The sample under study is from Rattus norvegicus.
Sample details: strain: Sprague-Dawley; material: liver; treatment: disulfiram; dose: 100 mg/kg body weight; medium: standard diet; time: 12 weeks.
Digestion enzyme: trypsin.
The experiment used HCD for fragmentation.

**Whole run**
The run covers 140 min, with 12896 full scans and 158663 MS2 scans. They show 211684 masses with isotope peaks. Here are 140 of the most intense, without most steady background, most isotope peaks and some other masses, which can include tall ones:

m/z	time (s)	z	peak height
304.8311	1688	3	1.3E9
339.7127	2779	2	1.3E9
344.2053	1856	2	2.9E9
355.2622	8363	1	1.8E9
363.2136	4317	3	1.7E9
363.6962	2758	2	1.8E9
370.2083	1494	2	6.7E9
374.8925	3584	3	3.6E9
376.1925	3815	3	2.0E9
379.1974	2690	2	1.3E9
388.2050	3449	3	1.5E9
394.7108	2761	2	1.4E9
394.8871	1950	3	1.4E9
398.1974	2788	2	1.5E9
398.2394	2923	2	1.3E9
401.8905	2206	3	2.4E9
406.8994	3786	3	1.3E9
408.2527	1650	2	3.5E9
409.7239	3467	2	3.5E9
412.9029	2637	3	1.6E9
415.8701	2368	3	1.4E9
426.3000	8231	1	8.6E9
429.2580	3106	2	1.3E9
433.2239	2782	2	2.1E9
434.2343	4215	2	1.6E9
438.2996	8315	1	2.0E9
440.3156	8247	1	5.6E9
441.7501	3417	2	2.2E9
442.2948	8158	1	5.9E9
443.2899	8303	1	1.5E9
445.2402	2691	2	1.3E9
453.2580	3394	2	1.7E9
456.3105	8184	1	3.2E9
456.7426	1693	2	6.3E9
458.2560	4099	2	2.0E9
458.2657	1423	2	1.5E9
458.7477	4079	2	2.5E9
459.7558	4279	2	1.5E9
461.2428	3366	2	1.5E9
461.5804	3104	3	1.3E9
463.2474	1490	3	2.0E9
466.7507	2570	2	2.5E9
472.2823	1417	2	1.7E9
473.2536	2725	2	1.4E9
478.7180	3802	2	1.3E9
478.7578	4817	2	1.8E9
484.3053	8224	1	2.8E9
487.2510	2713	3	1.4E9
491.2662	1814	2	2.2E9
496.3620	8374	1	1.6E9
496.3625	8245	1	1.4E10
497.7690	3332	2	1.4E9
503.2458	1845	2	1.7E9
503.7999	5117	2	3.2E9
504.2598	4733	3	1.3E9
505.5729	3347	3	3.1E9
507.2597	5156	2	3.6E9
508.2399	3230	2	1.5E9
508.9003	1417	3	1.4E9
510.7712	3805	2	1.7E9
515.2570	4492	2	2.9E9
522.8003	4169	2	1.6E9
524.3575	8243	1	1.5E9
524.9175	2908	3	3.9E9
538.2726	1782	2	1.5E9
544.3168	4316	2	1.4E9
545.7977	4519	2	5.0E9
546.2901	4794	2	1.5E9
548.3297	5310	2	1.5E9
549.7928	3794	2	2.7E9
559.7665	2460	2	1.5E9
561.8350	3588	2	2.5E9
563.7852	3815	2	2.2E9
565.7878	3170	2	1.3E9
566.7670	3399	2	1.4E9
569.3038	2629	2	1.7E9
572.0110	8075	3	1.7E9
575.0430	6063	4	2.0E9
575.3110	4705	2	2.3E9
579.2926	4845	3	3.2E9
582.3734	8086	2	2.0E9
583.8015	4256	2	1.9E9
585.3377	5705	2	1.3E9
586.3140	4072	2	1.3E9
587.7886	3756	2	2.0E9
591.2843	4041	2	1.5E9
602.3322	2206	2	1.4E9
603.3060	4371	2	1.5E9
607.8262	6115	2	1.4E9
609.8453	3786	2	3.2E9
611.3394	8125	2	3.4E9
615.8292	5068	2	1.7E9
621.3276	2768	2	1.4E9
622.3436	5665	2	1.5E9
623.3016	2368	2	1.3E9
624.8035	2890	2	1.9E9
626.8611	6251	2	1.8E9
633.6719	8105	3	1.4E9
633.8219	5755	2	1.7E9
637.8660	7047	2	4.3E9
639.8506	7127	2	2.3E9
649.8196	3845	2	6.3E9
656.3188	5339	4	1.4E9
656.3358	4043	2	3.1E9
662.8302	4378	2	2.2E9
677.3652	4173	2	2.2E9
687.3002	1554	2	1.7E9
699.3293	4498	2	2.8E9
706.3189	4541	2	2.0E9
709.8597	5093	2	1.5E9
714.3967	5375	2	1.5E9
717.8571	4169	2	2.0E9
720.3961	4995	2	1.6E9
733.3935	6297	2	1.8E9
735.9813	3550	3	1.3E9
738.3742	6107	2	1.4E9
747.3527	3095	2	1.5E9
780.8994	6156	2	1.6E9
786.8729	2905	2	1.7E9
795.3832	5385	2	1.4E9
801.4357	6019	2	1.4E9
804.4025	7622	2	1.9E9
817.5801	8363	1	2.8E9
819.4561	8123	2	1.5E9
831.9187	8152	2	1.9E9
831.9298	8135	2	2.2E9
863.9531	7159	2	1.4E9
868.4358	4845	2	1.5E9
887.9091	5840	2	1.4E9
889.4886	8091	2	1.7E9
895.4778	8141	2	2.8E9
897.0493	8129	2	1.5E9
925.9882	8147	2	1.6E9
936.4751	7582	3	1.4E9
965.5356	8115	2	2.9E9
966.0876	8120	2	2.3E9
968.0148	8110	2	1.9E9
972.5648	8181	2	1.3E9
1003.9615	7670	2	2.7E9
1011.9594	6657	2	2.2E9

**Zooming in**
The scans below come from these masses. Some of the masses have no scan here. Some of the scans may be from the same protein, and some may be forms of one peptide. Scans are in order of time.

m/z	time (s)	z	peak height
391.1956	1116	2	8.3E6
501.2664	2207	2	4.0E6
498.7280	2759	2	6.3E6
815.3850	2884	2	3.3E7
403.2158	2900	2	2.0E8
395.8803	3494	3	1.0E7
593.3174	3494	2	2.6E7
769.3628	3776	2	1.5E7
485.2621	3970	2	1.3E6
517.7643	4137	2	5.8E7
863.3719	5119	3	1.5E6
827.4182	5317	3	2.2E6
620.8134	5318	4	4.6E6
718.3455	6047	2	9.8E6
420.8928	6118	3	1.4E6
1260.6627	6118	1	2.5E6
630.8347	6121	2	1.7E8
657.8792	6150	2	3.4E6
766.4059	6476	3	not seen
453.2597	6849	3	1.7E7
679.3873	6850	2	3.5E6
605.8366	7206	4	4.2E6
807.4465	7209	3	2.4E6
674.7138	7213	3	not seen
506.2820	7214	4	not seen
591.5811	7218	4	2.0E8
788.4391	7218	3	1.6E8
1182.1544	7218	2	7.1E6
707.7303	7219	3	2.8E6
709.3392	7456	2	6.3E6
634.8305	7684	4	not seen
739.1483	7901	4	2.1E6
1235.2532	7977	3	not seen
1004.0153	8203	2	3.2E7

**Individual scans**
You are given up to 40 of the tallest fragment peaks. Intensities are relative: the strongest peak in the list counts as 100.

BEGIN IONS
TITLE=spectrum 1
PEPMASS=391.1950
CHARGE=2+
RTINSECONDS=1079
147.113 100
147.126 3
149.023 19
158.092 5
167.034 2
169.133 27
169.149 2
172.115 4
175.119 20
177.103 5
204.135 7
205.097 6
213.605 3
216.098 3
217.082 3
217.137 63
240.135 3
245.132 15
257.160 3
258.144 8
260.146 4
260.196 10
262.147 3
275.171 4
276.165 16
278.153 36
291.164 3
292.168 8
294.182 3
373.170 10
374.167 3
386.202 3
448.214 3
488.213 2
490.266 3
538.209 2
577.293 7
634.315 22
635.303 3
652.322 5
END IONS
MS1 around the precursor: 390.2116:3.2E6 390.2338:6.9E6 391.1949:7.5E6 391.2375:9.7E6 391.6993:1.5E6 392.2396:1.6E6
ID: FGSSQQK - 99%
What each peak is: y1 (147.113), a2 (177.103), b2 (205.097), y2-H2O (257.160), y2-NH3 (258.144), y2 (275.171), y3-NH3 (386.202), y4 (490.266), y5 (577.293), y6 (634.315)

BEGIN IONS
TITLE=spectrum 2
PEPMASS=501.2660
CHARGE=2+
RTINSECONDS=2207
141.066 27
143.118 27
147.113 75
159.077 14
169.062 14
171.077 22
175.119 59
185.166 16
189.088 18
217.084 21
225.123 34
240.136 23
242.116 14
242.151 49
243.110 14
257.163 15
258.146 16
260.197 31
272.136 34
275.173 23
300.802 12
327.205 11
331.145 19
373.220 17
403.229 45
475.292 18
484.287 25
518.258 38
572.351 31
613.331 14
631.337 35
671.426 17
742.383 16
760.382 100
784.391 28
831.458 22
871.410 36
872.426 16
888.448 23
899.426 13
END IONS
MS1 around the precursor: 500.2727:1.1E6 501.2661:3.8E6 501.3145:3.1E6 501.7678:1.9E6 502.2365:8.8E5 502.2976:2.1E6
ID: IQELN[+0.9840]GAQK - 99%
What each peak is: y1 (147.113), b2-NH3 (225.123), b2 (242.151), y2-H2O (257.163), y2-NH3 (258.146), y2 (275.173), y4 (403.229), y5 (518.258), y6 (631.337), y7-H2O (742.383), y7 (760.382), y8-NH3 (871.410), y8 (888.448)

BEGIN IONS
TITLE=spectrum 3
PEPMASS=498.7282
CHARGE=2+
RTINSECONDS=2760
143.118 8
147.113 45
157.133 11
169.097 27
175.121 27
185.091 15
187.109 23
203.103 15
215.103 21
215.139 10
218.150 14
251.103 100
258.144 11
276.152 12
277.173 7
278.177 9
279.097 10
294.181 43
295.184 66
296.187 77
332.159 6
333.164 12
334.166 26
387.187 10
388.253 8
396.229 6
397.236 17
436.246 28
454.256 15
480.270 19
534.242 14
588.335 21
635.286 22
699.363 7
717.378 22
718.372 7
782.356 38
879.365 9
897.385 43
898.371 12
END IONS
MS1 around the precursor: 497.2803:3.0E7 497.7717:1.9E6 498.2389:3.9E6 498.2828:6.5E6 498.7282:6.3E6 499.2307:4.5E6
ID: VDFTEEEK - 99%
What each peak is: y1 (147.113), a2 (187.109), b2 (215.103), y2-H2O (258.144), y2 (276.152), y3-H2O (387.187), y4 (534.242), y5 (635.286), y6 (782.356), y7-H2O (879.365), y7 (897.385)

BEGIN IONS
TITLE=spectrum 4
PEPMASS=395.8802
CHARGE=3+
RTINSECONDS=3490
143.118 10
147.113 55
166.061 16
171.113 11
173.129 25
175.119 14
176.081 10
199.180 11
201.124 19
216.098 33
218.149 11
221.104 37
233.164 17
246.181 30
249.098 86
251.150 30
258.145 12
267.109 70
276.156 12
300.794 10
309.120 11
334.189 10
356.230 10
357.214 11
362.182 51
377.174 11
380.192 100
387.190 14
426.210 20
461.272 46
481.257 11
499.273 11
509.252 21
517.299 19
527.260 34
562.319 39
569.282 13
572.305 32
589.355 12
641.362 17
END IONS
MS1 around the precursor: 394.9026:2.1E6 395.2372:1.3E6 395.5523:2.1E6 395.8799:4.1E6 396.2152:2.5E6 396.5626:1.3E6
ID: EHLFPTSQVK - 99%
What each peak is: y1 (147.113), int. SQ (216.098), y2 (246.181), b2-H2O (249.098), int. HL (251.150), b2 (267.109), y3-H2O (356.230), y3-NH3 (357.214), b3-H2O (362.182), b3 (380.192), y4 (461.272), b4-H2O (509.252), b4 (527.260), y5 (562.319), y6-H2O (641.362)

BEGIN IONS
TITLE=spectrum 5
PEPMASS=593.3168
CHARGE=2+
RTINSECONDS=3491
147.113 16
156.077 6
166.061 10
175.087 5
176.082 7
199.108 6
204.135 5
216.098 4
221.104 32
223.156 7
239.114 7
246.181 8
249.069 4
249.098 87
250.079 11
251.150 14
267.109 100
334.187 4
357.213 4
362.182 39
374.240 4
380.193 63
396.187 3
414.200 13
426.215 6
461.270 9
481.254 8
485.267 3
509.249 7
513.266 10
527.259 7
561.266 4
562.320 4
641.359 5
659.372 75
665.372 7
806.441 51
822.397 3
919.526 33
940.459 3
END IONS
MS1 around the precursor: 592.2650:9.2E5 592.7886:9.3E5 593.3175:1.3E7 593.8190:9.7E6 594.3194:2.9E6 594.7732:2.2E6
Same neutral mass as scan 4, in a different charge state and at about the same time. Shared peaks include that scan's b2, b3, b4, y1, y2, y4 and y5.
ID: EHLFPTSQVK - 99%
What each peak is: y1 (147.113), int. PT (199.108), int. SQ (216.098), int. HL-CO (223.156), a2 (239.114), y2 (246.181), b2-H2O (249.098), int. HL (251.150), b2 (267.109), y3-NH3 (357.213), b3-H2O (362.182), y3 (374.240), b3 (380.193), int. PTSQ (414.200), y4 (461.270), b4-H2O (509.249), int. PTSQV (513.266), b4 (527.259), y5 (562.320), y6-H2O (641.359), y6 (659.372), y7 (806.441), y8 (919.526), b8 (940.459)

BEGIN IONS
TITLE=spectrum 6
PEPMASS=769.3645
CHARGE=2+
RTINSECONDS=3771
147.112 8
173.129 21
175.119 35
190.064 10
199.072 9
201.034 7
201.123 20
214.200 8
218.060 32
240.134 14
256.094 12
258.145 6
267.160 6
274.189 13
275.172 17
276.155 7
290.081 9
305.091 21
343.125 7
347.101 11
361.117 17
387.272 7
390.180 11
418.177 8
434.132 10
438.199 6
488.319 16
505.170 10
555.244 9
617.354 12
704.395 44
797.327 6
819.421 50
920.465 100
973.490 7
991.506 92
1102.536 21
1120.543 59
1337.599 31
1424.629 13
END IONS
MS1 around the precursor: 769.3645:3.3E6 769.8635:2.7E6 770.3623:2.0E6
ID: LSGC[+57.0215]EATDSETLVR - 99%
What each peak is: a2 (173.129), y1 (175.119), int. GC[+57.0215]-CO (190.064), b2 (201.123), int. GC[+57.0215] (218.060), b3-H2O (240.134), b3 (258.145), y2 (274.189), int. C[+57.0215]E (290.081), int. SGC[+57.0215] (305.091), int. GC[+57.0215]E (347.101), int. C[+57.0215]EA (361.117), y3 (387.272), a4 (390.180), b4 (418.177), int. SGC[+57.0215]E (434.132), y4 (488.319), y6 (704.395), y7 (819.421), y8 (920.465), y9-H2O (973.490), y9 (991.506), y10-H2O (1102.536), y10 (1120.543), y12 (1337.599), y13 (1424.629)

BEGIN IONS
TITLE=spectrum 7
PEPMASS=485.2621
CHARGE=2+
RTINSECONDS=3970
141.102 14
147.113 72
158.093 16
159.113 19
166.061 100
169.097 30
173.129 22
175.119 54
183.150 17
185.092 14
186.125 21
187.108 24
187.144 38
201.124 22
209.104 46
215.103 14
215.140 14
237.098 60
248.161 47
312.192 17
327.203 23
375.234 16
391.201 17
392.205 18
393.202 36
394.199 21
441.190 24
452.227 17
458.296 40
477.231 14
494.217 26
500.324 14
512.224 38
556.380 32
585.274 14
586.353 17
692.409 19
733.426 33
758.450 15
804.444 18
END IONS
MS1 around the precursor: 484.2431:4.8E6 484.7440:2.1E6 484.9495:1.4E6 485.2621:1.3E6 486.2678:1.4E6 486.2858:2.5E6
ID: [+27.9949]-HAFGAPLTK - 90%
What each peak is: int. AP-CO (141.102), y1 (147.113), b1 (166.061), int. AP (169.097), int. LT-CO (187.144), a2 (209.104), int. LT (215.140), b2 (237.098), y2 (248.161), int. PLT (312.192), b4 (441.190), y4 (458.296), b5-H2O (494.217), b5 (512.224), y6 (586.353), y7 (733.426)

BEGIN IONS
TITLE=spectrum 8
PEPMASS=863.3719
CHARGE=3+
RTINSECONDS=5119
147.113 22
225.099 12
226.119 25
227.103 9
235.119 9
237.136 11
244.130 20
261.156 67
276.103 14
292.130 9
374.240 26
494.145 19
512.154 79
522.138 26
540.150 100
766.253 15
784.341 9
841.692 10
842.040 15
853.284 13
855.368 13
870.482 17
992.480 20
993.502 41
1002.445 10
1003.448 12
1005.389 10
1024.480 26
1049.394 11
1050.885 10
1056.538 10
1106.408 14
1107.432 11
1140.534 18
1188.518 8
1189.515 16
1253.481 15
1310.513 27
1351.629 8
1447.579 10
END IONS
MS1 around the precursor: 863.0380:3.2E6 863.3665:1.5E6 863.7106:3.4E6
ID: unknown

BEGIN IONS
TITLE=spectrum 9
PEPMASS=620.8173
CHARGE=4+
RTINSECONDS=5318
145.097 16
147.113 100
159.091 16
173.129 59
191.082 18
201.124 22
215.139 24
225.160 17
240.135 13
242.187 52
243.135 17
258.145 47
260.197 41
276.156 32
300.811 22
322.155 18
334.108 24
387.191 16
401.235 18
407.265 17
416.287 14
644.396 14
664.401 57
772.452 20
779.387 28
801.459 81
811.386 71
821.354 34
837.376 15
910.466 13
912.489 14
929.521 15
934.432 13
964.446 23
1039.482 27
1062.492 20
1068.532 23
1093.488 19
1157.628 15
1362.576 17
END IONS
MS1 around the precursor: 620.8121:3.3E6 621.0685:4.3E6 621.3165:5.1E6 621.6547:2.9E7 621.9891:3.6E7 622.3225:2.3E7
ID: LEEGHSSAVAAHYNELQEVGLVK - 60%
What each peak is: y1 (147.113), a2 (215.139), b2 (243.135), y4 (416.287), y6 (644.396), y7 (772.452)

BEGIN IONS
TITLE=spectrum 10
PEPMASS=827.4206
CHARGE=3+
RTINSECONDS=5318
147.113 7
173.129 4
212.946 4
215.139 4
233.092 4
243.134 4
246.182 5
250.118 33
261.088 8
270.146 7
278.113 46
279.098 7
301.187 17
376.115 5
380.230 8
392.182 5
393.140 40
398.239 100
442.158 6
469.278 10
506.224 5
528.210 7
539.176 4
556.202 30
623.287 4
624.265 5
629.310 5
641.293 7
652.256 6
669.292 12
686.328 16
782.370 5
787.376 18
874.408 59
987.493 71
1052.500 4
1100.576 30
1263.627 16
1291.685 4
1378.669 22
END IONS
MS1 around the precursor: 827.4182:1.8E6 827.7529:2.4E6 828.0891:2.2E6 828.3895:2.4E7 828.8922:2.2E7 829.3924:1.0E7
ID: LEEGHSSAVAAHYNELQEVGLVK - 60%
What each peak is: y1 (147.113), a2 (215.139), b2 (243.134), y2 (246.182), b11 (1052.500), y11 (1291.685)
Likely also present: NYDYILSTGC[+57.0215]APPGK (2+), giving b2 (278.113), y3 (301.187), b3 (393.140), y4 (398.239), y5 (469.278), b4 (556.202), y6 (629.310), b5 (669.292), y7 (686.328), b6 (782.370), y8 (787.376), y9 (874.408), y10 (987.493), y11 (1100.576), y13 (1378.669)

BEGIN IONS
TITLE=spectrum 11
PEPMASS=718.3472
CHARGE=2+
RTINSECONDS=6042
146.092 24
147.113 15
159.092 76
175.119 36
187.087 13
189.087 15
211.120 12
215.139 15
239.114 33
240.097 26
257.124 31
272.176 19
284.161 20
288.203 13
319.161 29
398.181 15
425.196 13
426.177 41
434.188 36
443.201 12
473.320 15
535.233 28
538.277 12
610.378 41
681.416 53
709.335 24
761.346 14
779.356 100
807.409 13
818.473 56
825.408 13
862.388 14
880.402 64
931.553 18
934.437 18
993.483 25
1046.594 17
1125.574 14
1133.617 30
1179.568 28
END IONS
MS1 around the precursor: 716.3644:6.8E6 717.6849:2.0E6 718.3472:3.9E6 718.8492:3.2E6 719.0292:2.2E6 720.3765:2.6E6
ID: QQWITPFTN[+0.9840]GDK - 99%
What each peak is: y1 (147.113), immonium W (159.092), int. IT (215.139), b2-H2O (239.114), b2-NH3 (240.097), b2 (257.124), y3 (319.161), b3-H2O (425.196), b3-NH3 (426.177), y4 (434.188), b3 (443.201), y5 (535.233), b4-H2O (538.277), prec-H2O 2+ (709.335), y7-H2O (761.346), y7 (779.356), y8-H2O (862.388), y8 (880.402), y9 (993.483), y10 (1179.568)

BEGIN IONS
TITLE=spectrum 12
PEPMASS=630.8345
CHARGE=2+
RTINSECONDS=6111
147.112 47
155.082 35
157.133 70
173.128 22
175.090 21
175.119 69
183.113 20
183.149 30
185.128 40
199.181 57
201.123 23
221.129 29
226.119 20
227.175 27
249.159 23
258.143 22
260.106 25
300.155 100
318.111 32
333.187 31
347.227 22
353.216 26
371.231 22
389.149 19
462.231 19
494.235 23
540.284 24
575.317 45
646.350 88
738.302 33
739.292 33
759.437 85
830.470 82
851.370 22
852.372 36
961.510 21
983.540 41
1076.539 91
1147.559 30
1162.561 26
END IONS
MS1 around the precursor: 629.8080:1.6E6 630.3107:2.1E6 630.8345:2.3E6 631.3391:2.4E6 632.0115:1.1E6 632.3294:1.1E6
ID: LADMALALESAR - 99%
What each peak is: a2 (157.133), y1 (175.119), b2 (185.128), b3 (300.155), int. ADM (318.111), y3 (333.187), int. ADMA (389.149), y4 (462.231), y5 (575.317), y6 (646.350), y7 (759.437), y8 (830.470), y9 (961.510), y10 (1076.539)

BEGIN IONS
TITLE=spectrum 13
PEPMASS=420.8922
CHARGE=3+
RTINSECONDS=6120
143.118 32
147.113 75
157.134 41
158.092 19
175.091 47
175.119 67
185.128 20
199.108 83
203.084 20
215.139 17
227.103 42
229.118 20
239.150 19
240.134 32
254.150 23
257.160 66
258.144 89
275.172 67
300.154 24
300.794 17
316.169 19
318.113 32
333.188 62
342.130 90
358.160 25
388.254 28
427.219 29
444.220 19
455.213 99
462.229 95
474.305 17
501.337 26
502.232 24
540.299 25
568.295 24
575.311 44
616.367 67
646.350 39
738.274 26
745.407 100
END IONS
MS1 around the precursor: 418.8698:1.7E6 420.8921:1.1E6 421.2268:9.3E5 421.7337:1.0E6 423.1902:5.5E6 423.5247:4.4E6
Same neutral mass as scan 12, in a different charge state and at about the same time. Recurring here: that scan's b2, b3, y1, y3, y4, y5 and y6.
ID: LADMALALESAR - 99%
What each peak is: a2 (157.134), y1-NH3 (158.092), y1 (175.119), b2 (185.128), b3 (300.154), int. MAL (316.169), int. ADM (318.113), y3 (333.188), y4-H2O (444.220), y4 (462.229), b5 (502.232), y5 (575.311), y6 (646.350)

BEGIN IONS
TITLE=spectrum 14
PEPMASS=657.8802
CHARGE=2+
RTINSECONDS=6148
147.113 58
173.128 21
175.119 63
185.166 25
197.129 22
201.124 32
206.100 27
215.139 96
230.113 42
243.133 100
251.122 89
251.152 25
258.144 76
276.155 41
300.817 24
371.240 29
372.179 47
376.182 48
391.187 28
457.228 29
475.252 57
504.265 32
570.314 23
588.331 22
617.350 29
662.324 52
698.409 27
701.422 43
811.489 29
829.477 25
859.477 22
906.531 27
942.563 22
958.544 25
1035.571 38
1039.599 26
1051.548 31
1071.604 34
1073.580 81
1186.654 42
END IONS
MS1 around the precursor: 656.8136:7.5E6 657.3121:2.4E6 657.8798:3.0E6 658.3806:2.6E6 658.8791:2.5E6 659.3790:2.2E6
ID: KLDVEIILDEK - 99%
What each peak is: y1 (147.113), y2-H2O (258.144), y2 (276.155), y3 (391.187), int. LDVE (457.228), y4 (504.265), y5 (617.350), b6 (698.409), b7 (811.489), y7 (859.477), y8 (958.544), b9 (1039.599), y9 (1073.580), y10 (1186.654)

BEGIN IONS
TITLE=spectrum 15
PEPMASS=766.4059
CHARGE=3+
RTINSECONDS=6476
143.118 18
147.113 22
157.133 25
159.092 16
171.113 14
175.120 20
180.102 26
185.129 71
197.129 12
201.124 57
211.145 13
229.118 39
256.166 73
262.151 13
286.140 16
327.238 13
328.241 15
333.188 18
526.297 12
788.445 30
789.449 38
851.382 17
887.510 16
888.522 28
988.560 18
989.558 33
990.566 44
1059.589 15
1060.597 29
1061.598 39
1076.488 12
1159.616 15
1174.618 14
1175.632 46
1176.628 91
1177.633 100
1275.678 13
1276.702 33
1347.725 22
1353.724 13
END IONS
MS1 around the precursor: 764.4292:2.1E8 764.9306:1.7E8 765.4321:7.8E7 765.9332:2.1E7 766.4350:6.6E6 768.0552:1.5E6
ID: VEESSWLIEDGKVVTVHLEK - 60%
What each peak is: y1 (147.113), immonium W (159.092), a2 (201.124), b2 (229.118), y4 (526.297), y12 (1353.724)

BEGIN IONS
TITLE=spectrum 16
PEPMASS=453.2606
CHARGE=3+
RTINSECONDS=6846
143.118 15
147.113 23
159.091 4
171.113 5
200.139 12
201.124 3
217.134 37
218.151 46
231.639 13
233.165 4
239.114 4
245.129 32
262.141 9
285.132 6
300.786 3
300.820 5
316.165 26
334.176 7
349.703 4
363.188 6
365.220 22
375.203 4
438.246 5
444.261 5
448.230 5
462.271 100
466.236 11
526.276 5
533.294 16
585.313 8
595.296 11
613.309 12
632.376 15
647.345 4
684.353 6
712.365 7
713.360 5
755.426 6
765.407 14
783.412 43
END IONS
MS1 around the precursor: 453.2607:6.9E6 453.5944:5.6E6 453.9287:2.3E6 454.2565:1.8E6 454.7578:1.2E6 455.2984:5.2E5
ID: AGVHTFLGIPFAK - 99%
What each peak is: int. LG-CO (143.118), y1 (147.113), int. LG (171.113), a3 (200.139), y2-NH3 (201.124), int. PF-CO (217.134), y2 (218.151), y4 2+ (231.639), int. HT (239.114), int. PF (245.129), int. PFA (316.165), y3 (365.220), a5 (438.246), y4-H2O (444.261), b5-H2O (448.230), y4 (462.271), b5 (466.236), a6 (585.313), b6-H2O (595.296), b6 (613.309), y6 (632.376), b8-H2O (765.407), b8 (783.412)

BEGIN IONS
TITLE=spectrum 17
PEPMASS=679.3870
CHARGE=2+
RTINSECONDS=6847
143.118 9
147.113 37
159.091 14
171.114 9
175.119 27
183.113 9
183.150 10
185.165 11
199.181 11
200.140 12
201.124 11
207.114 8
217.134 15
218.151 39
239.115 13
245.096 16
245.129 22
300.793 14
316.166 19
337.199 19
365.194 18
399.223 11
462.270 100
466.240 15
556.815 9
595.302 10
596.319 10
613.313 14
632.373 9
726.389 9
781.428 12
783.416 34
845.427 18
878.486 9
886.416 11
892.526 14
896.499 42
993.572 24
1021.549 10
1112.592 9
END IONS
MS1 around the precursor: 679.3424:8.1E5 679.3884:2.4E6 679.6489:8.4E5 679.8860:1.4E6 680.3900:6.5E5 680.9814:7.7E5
The same neutral mass as scan 16, in a different charge state and at about the same time. Shared peaks include scan 16's b5, b6, b8, y1, y2, y4 and y6.
ID: AGVHTFLGIPFAK - 99%
What each peak is: int. LG-CO (143.118), y1 (147.113), int. LG (171.114), a3 (200.140), y2-NH3 (201.124), int. PF-CO (217.134), y2 (218.151), int. HT (239.115), int. PF (245.129), int. PFA (316.166), a4 (337.199), b4 (365.194), y4 (462.270), b5 (466.240), y10-H2O 2+ (556.815), b6-H2O (595.302), b6 (613.313), y6 (632.373), b7 (726.389), b8 (783.416), b9-H2O (878.486), y8 (892.526), b9 (896.499), y9 (993.572)

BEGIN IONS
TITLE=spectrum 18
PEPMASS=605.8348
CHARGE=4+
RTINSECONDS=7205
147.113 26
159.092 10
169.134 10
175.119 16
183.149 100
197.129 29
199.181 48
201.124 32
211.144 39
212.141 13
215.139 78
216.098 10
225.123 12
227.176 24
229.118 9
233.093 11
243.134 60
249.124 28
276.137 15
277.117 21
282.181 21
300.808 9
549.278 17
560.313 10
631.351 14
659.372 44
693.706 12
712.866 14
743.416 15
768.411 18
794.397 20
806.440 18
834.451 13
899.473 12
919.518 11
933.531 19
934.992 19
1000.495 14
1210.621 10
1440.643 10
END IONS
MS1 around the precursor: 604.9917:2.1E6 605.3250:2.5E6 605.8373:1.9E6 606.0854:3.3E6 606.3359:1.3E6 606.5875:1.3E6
ID: ELVPIAAQLDKEH[+57.0215]LFPTSQVK - 20% / ELVPIAAQLDK[+57.0215]EHLFPTSQVK - 15%
Positional isomers that this scan does not fully resolve.
What each peak is for the leading candidate: y1 (147.113), a2 (215.139), b2-H2O (225.123), b2 (243.134), int. PIA (282.181), y6 (659.372), y18 3+ (693.706), y7 (806.440), y15 2+ (899.473), y8 (919.518), y16 2+ (934.992)

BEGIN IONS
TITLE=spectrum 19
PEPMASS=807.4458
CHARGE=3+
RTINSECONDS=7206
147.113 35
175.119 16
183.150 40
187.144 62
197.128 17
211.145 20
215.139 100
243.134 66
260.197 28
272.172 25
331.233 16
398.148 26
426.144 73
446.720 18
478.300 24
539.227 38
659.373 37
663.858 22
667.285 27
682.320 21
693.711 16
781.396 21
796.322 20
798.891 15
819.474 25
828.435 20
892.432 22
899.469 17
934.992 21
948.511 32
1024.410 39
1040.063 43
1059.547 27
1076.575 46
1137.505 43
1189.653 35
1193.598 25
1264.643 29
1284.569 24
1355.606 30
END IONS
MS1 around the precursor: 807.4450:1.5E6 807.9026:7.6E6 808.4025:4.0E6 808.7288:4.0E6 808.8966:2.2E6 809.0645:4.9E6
ID: ELVPIAAQLDKEH[+57.0215]LFPTSQVK - 20% / ELVPIAAQLDK[+57.0215]EHLFPTSQVK - 15%
Positional isomers that this scan does not fully resolve.
What each peak is for the leading candidate: y1 (147.113), a2 (215.139), b2 (243.134), y6 (659.373), y18 3+ (693.711), y15 2+ (899.469), y16 2+ (934.992), y18 2+ (1040.063)

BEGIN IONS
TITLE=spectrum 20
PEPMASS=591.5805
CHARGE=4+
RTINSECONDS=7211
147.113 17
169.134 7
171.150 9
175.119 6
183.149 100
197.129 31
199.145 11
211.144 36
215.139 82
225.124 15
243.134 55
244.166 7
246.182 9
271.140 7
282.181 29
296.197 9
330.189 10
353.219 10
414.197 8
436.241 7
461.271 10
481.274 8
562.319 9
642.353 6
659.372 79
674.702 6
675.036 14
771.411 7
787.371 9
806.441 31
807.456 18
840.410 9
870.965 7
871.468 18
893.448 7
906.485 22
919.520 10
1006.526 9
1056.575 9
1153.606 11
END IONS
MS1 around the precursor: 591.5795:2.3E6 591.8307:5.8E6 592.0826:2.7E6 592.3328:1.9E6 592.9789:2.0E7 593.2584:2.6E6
Compared with scan 5, the neutral mass is about 1177.67 Da heavier. Recurring here: scan 5's y1, y2, y4, y5, y6, y7 and y8.
ID: ELVPIAAQLDKEHLFPTSQVK - 99%
What each peak is: y1 (147.113), int. VP-CO (169.134), int. PI-CO (183.149), int. VP (197.129), int. PI (211.144), a2 (215.139), b2-H2O (225.124), b2 (243.134), y2 (246.182), int. AAQ (271.140), int. PIA (282.181), y6 2+ (330.189), int. PIAA (353.219), int. PTSQ (414.197), y4 (461.271), int. PIAAQ (481.274), y5 (562.319), y17 3+ (642.353), y6 (659.372), y18 3+ (674.702), y18 3+ M+1 (675.036), y13 2+ (771.411), y7 (806.441), y15 2+ (870.965), y16 2+ (906.485), y8 (919.520), y9 (1056.575)

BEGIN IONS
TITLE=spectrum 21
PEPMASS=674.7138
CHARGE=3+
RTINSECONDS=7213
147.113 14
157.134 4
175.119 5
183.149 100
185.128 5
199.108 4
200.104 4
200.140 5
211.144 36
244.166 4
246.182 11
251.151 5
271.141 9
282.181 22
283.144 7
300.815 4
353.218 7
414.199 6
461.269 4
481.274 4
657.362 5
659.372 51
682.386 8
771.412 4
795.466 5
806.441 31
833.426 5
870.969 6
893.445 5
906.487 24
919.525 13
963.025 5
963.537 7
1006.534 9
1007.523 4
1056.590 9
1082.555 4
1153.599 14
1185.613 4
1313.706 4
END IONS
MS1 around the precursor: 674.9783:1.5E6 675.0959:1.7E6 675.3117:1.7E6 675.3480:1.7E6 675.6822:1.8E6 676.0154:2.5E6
Compared with scan 20, this peptide measures about 341.17 Da lighter. The peaks in common include that scan's y4, y6, y7, y8, y9, y13 2+, y15 2+ and y16 2+.
ID: PIAAQLDKEHLFPTSQVK - 90%
What each peak is: y1 (147.113), int. IA-CO (157.134), a2 (183.149), int. IA (185.128), int. PT (199.108), int. AQ (200.104), b2 (211.144), y2 (246.182), int. HL (251.151), int. AAQ (271.141), b3 (282.181), b4 (353.218), int. PTSQ (414.199), y4 (461.269), b5 (481.274), y11 2+ (657.362), y6 (659.372), y13 2+ (771.412), y7 (806.441), y15 2+ (870.969), y16 2+ (906.487), y8 (919.525), y17 2+ (963.025), y9 (1056.590), y10 (1185.613), y11 (1313.706)

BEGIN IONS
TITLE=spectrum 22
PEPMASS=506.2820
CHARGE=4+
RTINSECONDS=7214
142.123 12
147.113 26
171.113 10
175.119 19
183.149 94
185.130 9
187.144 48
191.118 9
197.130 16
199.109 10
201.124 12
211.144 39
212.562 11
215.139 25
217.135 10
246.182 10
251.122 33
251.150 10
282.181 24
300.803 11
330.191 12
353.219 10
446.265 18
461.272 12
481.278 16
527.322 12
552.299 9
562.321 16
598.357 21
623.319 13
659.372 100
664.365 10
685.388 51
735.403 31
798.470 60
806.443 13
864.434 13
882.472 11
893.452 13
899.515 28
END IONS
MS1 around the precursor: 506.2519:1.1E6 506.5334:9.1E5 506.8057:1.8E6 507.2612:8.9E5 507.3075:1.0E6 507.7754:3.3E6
The same neutral mass as scan 21, in a different charge state and at about the same time. The peaks in common include scan 21's b3, b4, b5, y1, y2, y4, y6 and y7.
ID: PIAAQLDKEHLFPTSQVK - 99%
What each peak is: y1 (147.113), int. PT-CO (171.113), a2 (183.149), int. IA (185.130), int. PT (199.109), b2 (211.144), y2 (246.182), int. HL (251.150), b3 (282.181), y6 2+ (330.191), b4 (353.219), y4 (461.272), b5 (481.278), b10 2+ (552.299), y5 (562.321), y6 (659.372), y7 (806.443)

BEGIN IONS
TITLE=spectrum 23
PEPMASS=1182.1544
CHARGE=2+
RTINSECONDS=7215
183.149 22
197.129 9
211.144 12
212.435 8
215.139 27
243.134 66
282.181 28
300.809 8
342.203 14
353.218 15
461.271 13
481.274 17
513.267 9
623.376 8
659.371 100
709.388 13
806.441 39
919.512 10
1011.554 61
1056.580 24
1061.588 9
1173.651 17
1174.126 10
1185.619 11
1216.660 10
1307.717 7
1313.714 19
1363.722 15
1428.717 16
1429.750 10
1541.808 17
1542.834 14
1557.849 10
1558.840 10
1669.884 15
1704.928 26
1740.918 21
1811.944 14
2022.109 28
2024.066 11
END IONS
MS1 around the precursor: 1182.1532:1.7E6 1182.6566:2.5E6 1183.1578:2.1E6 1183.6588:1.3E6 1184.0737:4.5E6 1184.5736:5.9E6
Same neutral mass as scan 20, in a different charge state and at about the same time. Recurring here: scan 20's b2, y4, y6, y7, y8 and y9.
ID: ELVPIAAQLDKEHLFPTSQVK - 99%
What each peak is: int. PI-CO (183.149), int. VP (197.129), int. PI (211.144), a2 (215.139), b2 (243.134), int. PIA (282.181), b3 (342.203), int. PIAA (353.218), y4 (461.271), int. PIAAQ (481.274), int. PTSQV (513.267), b6 (623.376), y6 (659.371), y7 (806.441), y8 (919.512), y18 2+ (1011.554), y9 (1056.580), prec-NH3 2+ (1173.651), y10 (1185.619), b12 (1307.717), y11 (1313.714), y13 (1541.808), b14 (1557.849), b14 M+1 (1558.840), y14 (1669.884), b15 (1704.928), y15 (1740.918), y16 (1811.944), y18 (2022.109)

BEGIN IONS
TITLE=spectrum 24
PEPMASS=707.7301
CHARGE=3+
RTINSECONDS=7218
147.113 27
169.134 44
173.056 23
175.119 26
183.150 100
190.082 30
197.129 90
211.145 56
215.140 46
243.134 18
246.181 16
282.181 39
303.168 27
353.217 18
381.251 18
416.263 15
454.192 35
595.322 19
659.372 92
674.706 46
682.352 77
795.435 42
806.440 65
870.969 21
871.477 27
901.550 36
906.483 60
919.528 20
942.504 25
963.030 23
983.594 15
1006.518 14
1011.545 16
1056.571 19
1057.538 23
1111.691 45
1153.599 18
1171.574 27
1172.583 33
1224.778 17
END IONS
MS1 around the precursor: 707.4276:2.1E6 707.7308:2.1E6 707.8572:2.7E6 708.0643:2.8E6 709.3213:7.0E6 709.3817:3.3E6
Compared with scan 21, this peptide measures about 99.05 Da heavier. The peaks in common include that scan's y2, y6, y7, y8, y9, y15 2+, y16 2+ and y17 2+.
ID: VPIAAQLDKEHLFPTSQVK - 99%
What each peak is: y1 (147.113), a2 (169.134), b2 (197.129), y2 (246.181), int. PIA (282.181), int. PIAA (353.217), b4 (381.251), y6 (659.372), y18 3+ (674.706), y7 (806.440), y15 2+ (870.969), y15 2+ M+1 (871.477), y16 2+ (906.483), y8 (919.528), y17 2+ (963.030), y18 2+ (1011.545), y9 (1056.571)

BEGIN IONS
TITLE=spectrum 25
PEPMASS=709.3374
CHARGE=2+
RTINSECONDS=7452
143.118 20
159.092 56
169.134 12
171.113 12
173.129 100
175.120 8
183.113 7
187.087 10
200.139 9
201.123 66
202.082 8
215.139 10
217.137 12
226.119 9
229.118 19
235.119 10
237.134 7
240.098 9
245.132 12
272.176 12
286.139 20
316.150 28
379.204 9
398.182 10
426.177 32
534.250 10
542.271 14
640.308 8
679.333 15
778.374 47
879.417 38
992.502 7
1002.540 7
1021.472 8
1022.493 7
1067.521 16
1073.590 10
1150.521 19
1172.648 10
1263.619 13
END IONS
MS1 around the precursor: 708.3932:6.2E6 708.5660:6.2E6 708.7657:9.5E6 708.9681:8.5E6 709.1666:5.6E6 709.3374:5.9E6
ID: [-17.0265]-QQWITPFTNGDK - 90%
What each peak is: immonium W (159.092), b2 (240.098), a3 (398.182), b3 (426.177), y5 (534.250), b5 (640.308), y7 (778.374), y8 (879.417), y9 (992.502)

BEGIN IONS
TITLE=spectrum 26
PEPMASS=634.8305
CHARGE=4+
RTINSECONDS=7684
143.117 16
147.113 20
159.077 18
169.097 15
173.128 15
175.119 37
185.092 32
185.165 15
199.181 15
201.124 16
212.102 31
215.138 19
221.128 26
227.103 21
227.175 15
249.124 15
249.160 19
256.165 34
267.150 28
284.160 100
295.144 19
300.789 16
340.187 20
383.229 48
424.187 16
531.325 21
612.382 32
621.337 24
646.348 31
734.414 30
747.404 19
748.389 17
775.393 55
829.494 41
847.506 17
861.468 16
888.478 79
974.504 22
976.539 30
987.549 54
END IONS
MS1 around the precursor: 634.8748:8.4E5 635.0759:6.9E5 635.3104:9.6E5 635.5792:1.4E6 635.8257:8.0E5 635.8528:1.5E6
ID: unassigned

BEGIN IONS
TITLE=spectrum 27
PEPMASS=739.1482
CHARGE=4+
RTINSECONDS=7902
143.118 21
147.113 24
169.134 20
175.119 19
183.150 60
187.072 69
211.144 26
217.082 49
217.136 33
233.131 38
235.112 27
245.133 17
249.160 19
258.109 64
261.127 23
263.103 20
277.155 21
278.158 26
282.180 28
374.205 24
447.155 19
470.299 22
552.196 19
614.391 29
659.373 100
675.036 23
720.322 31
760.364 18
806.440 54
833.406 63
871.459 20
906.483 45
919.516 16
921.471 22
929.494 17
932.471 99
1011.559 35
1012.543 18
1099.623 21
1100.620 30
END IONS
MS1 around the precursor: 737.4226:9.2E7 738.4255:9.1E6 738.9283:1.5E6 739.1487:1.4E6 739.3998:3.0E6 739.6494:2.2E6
Against scan 23, this peptide measures about 590.27 Da heavier. Shared peaks include scan 23's y6, y7, y8 and y18 2+. Shifted by that mass: scan 23's b2 to 833.406 (b7 here), b3 to 932.471 (b8 here).
ID: DFAEKELVPIAAQLDKEHLFPTSQVK - 90%
What each peak is: y1 (147.113), b2 (263.103), int. PIA (282.180), int. KELV (470.299), y6 (659.373), b6 (720.322), y7 (806.440), b7 (833.406), y16 2+ (906.483), y8 (919.516), b8 (932.471), y18 2+ (1011.559)

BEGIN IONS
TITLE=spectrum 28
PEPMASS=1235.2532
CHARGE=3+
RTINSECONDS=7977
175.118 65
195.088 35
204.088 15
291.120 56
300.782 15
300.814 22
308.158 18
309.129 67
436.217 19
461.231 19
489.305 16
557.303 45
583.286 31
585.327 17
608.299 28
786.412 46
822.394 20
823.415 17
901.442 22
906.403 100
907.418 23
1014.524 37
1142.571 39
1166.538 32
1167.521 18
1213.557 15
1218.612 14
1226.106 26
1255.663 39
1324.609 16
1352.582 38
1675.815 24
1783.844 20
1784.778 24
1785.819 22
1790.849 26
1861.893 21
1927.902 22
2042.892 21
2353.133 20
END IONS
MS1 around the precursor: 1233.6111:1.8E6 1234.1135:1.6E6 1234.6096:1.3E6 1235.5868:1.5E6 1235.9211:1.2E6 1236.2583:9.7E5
ID: HGNPNSEGLPYWPVLDHDEQYLQLDTQPAVDR - 99%
What each peak is: y1 (175.118), b2 (195.088), b3-H2O (291.120), b3 (309.129), y5 (557.303), y7 (786.412), b15-H2O 2+ (822.394), y8 (901.442), b9 (906.403), y9 (1014.524), y10 (1142.571), b11 (1166.538), y11 (1255.663), a12 (1324.609), b12 (1352.582), y14 (1675.815), y31 2+ (1783.844), y15 (1790.849), y16 (1927.902)

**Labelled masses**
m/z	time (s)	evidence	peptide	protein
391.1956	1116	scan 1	FGSSQQK	Acads
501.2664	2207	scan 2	IQELN[+0.9840]GAQK	Ces2c
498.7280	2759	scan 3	VDFTEEEK	Ces2c
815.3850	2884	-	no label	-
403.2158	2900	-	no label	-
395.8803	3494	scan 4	EHLFPTSQVK	Acads
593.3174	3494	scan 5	EHLFPTSQVK	Acads
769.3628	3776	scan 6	LSGC[+57.0215]EATDSETLVR	Ces2c
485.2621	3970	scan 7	[+27.9949]-HAFGAPLTK	Acads
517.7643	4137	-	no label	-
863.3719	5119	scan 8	no label	-
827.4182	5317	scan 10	LEEGHSSAVAAHYNELQEVGLVK (uncertain)	Rnmt, if the peptide is right
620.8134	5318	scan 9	LEEGHSSAVAAHYNELQEVGLVK (uncertain)	Rnmt, if the peptide is right
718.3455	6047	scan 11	QQWITPFTN[+0.9840]GDK	Acads
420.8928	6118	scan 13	LADMALALESAR	Acads
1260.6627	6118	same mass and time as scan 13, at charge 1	LADMALALESAR	Acads
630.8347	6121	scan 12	LADMALALESAR	Acads
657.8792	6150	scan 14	KLDVEIILDEK	Rnmt
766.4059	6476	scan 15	VEESSWLIEDGKVVTVHLEK (uncertain)	Nudc, if the peptide is right
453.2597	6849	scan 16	AGVHTFLGIPFAK	Ces2c
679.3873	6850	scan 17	AGVHTFLGIPFAK	Ces2c
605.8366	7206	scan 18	ELVPIAAQLDKEH[+57.0215]LFPTSQVK (only a guess)	Acads, if the peptide is right
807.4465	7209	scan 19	ELVPIAAQLDKEH[+57.0215]LFPTSQVK (only a guess)	Acads, if the peptide is right
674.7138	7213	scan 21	PIAAQLDKEHLFPTSQVK	Acads
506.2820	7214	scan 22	PIAAQLDKEHLFPTSQVK	Acads
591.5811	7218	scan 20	ELVPIAAQLDKEHLFPTSQVK	Acads
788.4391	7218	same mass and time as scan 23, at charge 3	ELVPIAAQLDKEHLFPTSQVK	Acads
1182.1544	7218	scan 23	ELVPIAAQLDKEHLFPTSQVK	Acads
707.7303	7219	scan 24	VPIAAQLDKEHLFPTSQVK	Acads
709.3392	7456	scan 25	[-17.0265]-QQWITPFTNGDK	Acads
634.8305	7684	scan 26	no label	-
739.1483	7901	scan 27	DFAEKELVPIAAQLDKEHLFPTSQVK	Acads
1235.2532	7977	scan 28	HGNPNSEGLPYWPVLDHDEQYLQLDTQPAVDR	Ces2c
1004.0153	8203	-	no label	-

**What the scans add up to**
- Scans 1, 4, 5, 7, 11, 12, 13, 20, 21, 22, 23, 24, 25 and 27: 9 peptides of Short-chain specific acyl-CoA dehydrogenase, mitochondrial (Acads, P15651). These scans cover residues 47-72, 130-148, 298-306 and 314-325 of its 412 residues. Scans 18 and 19 may belong here too.
- Scans 2, 3, 6, 16, 17 and 28: 5 peptides of Acylcarnitine hydrolase (Ces2c, O70631). These scans cover residues 55-67, 279-292, 476-483, 499-530 and 548-556 of its 561 residues.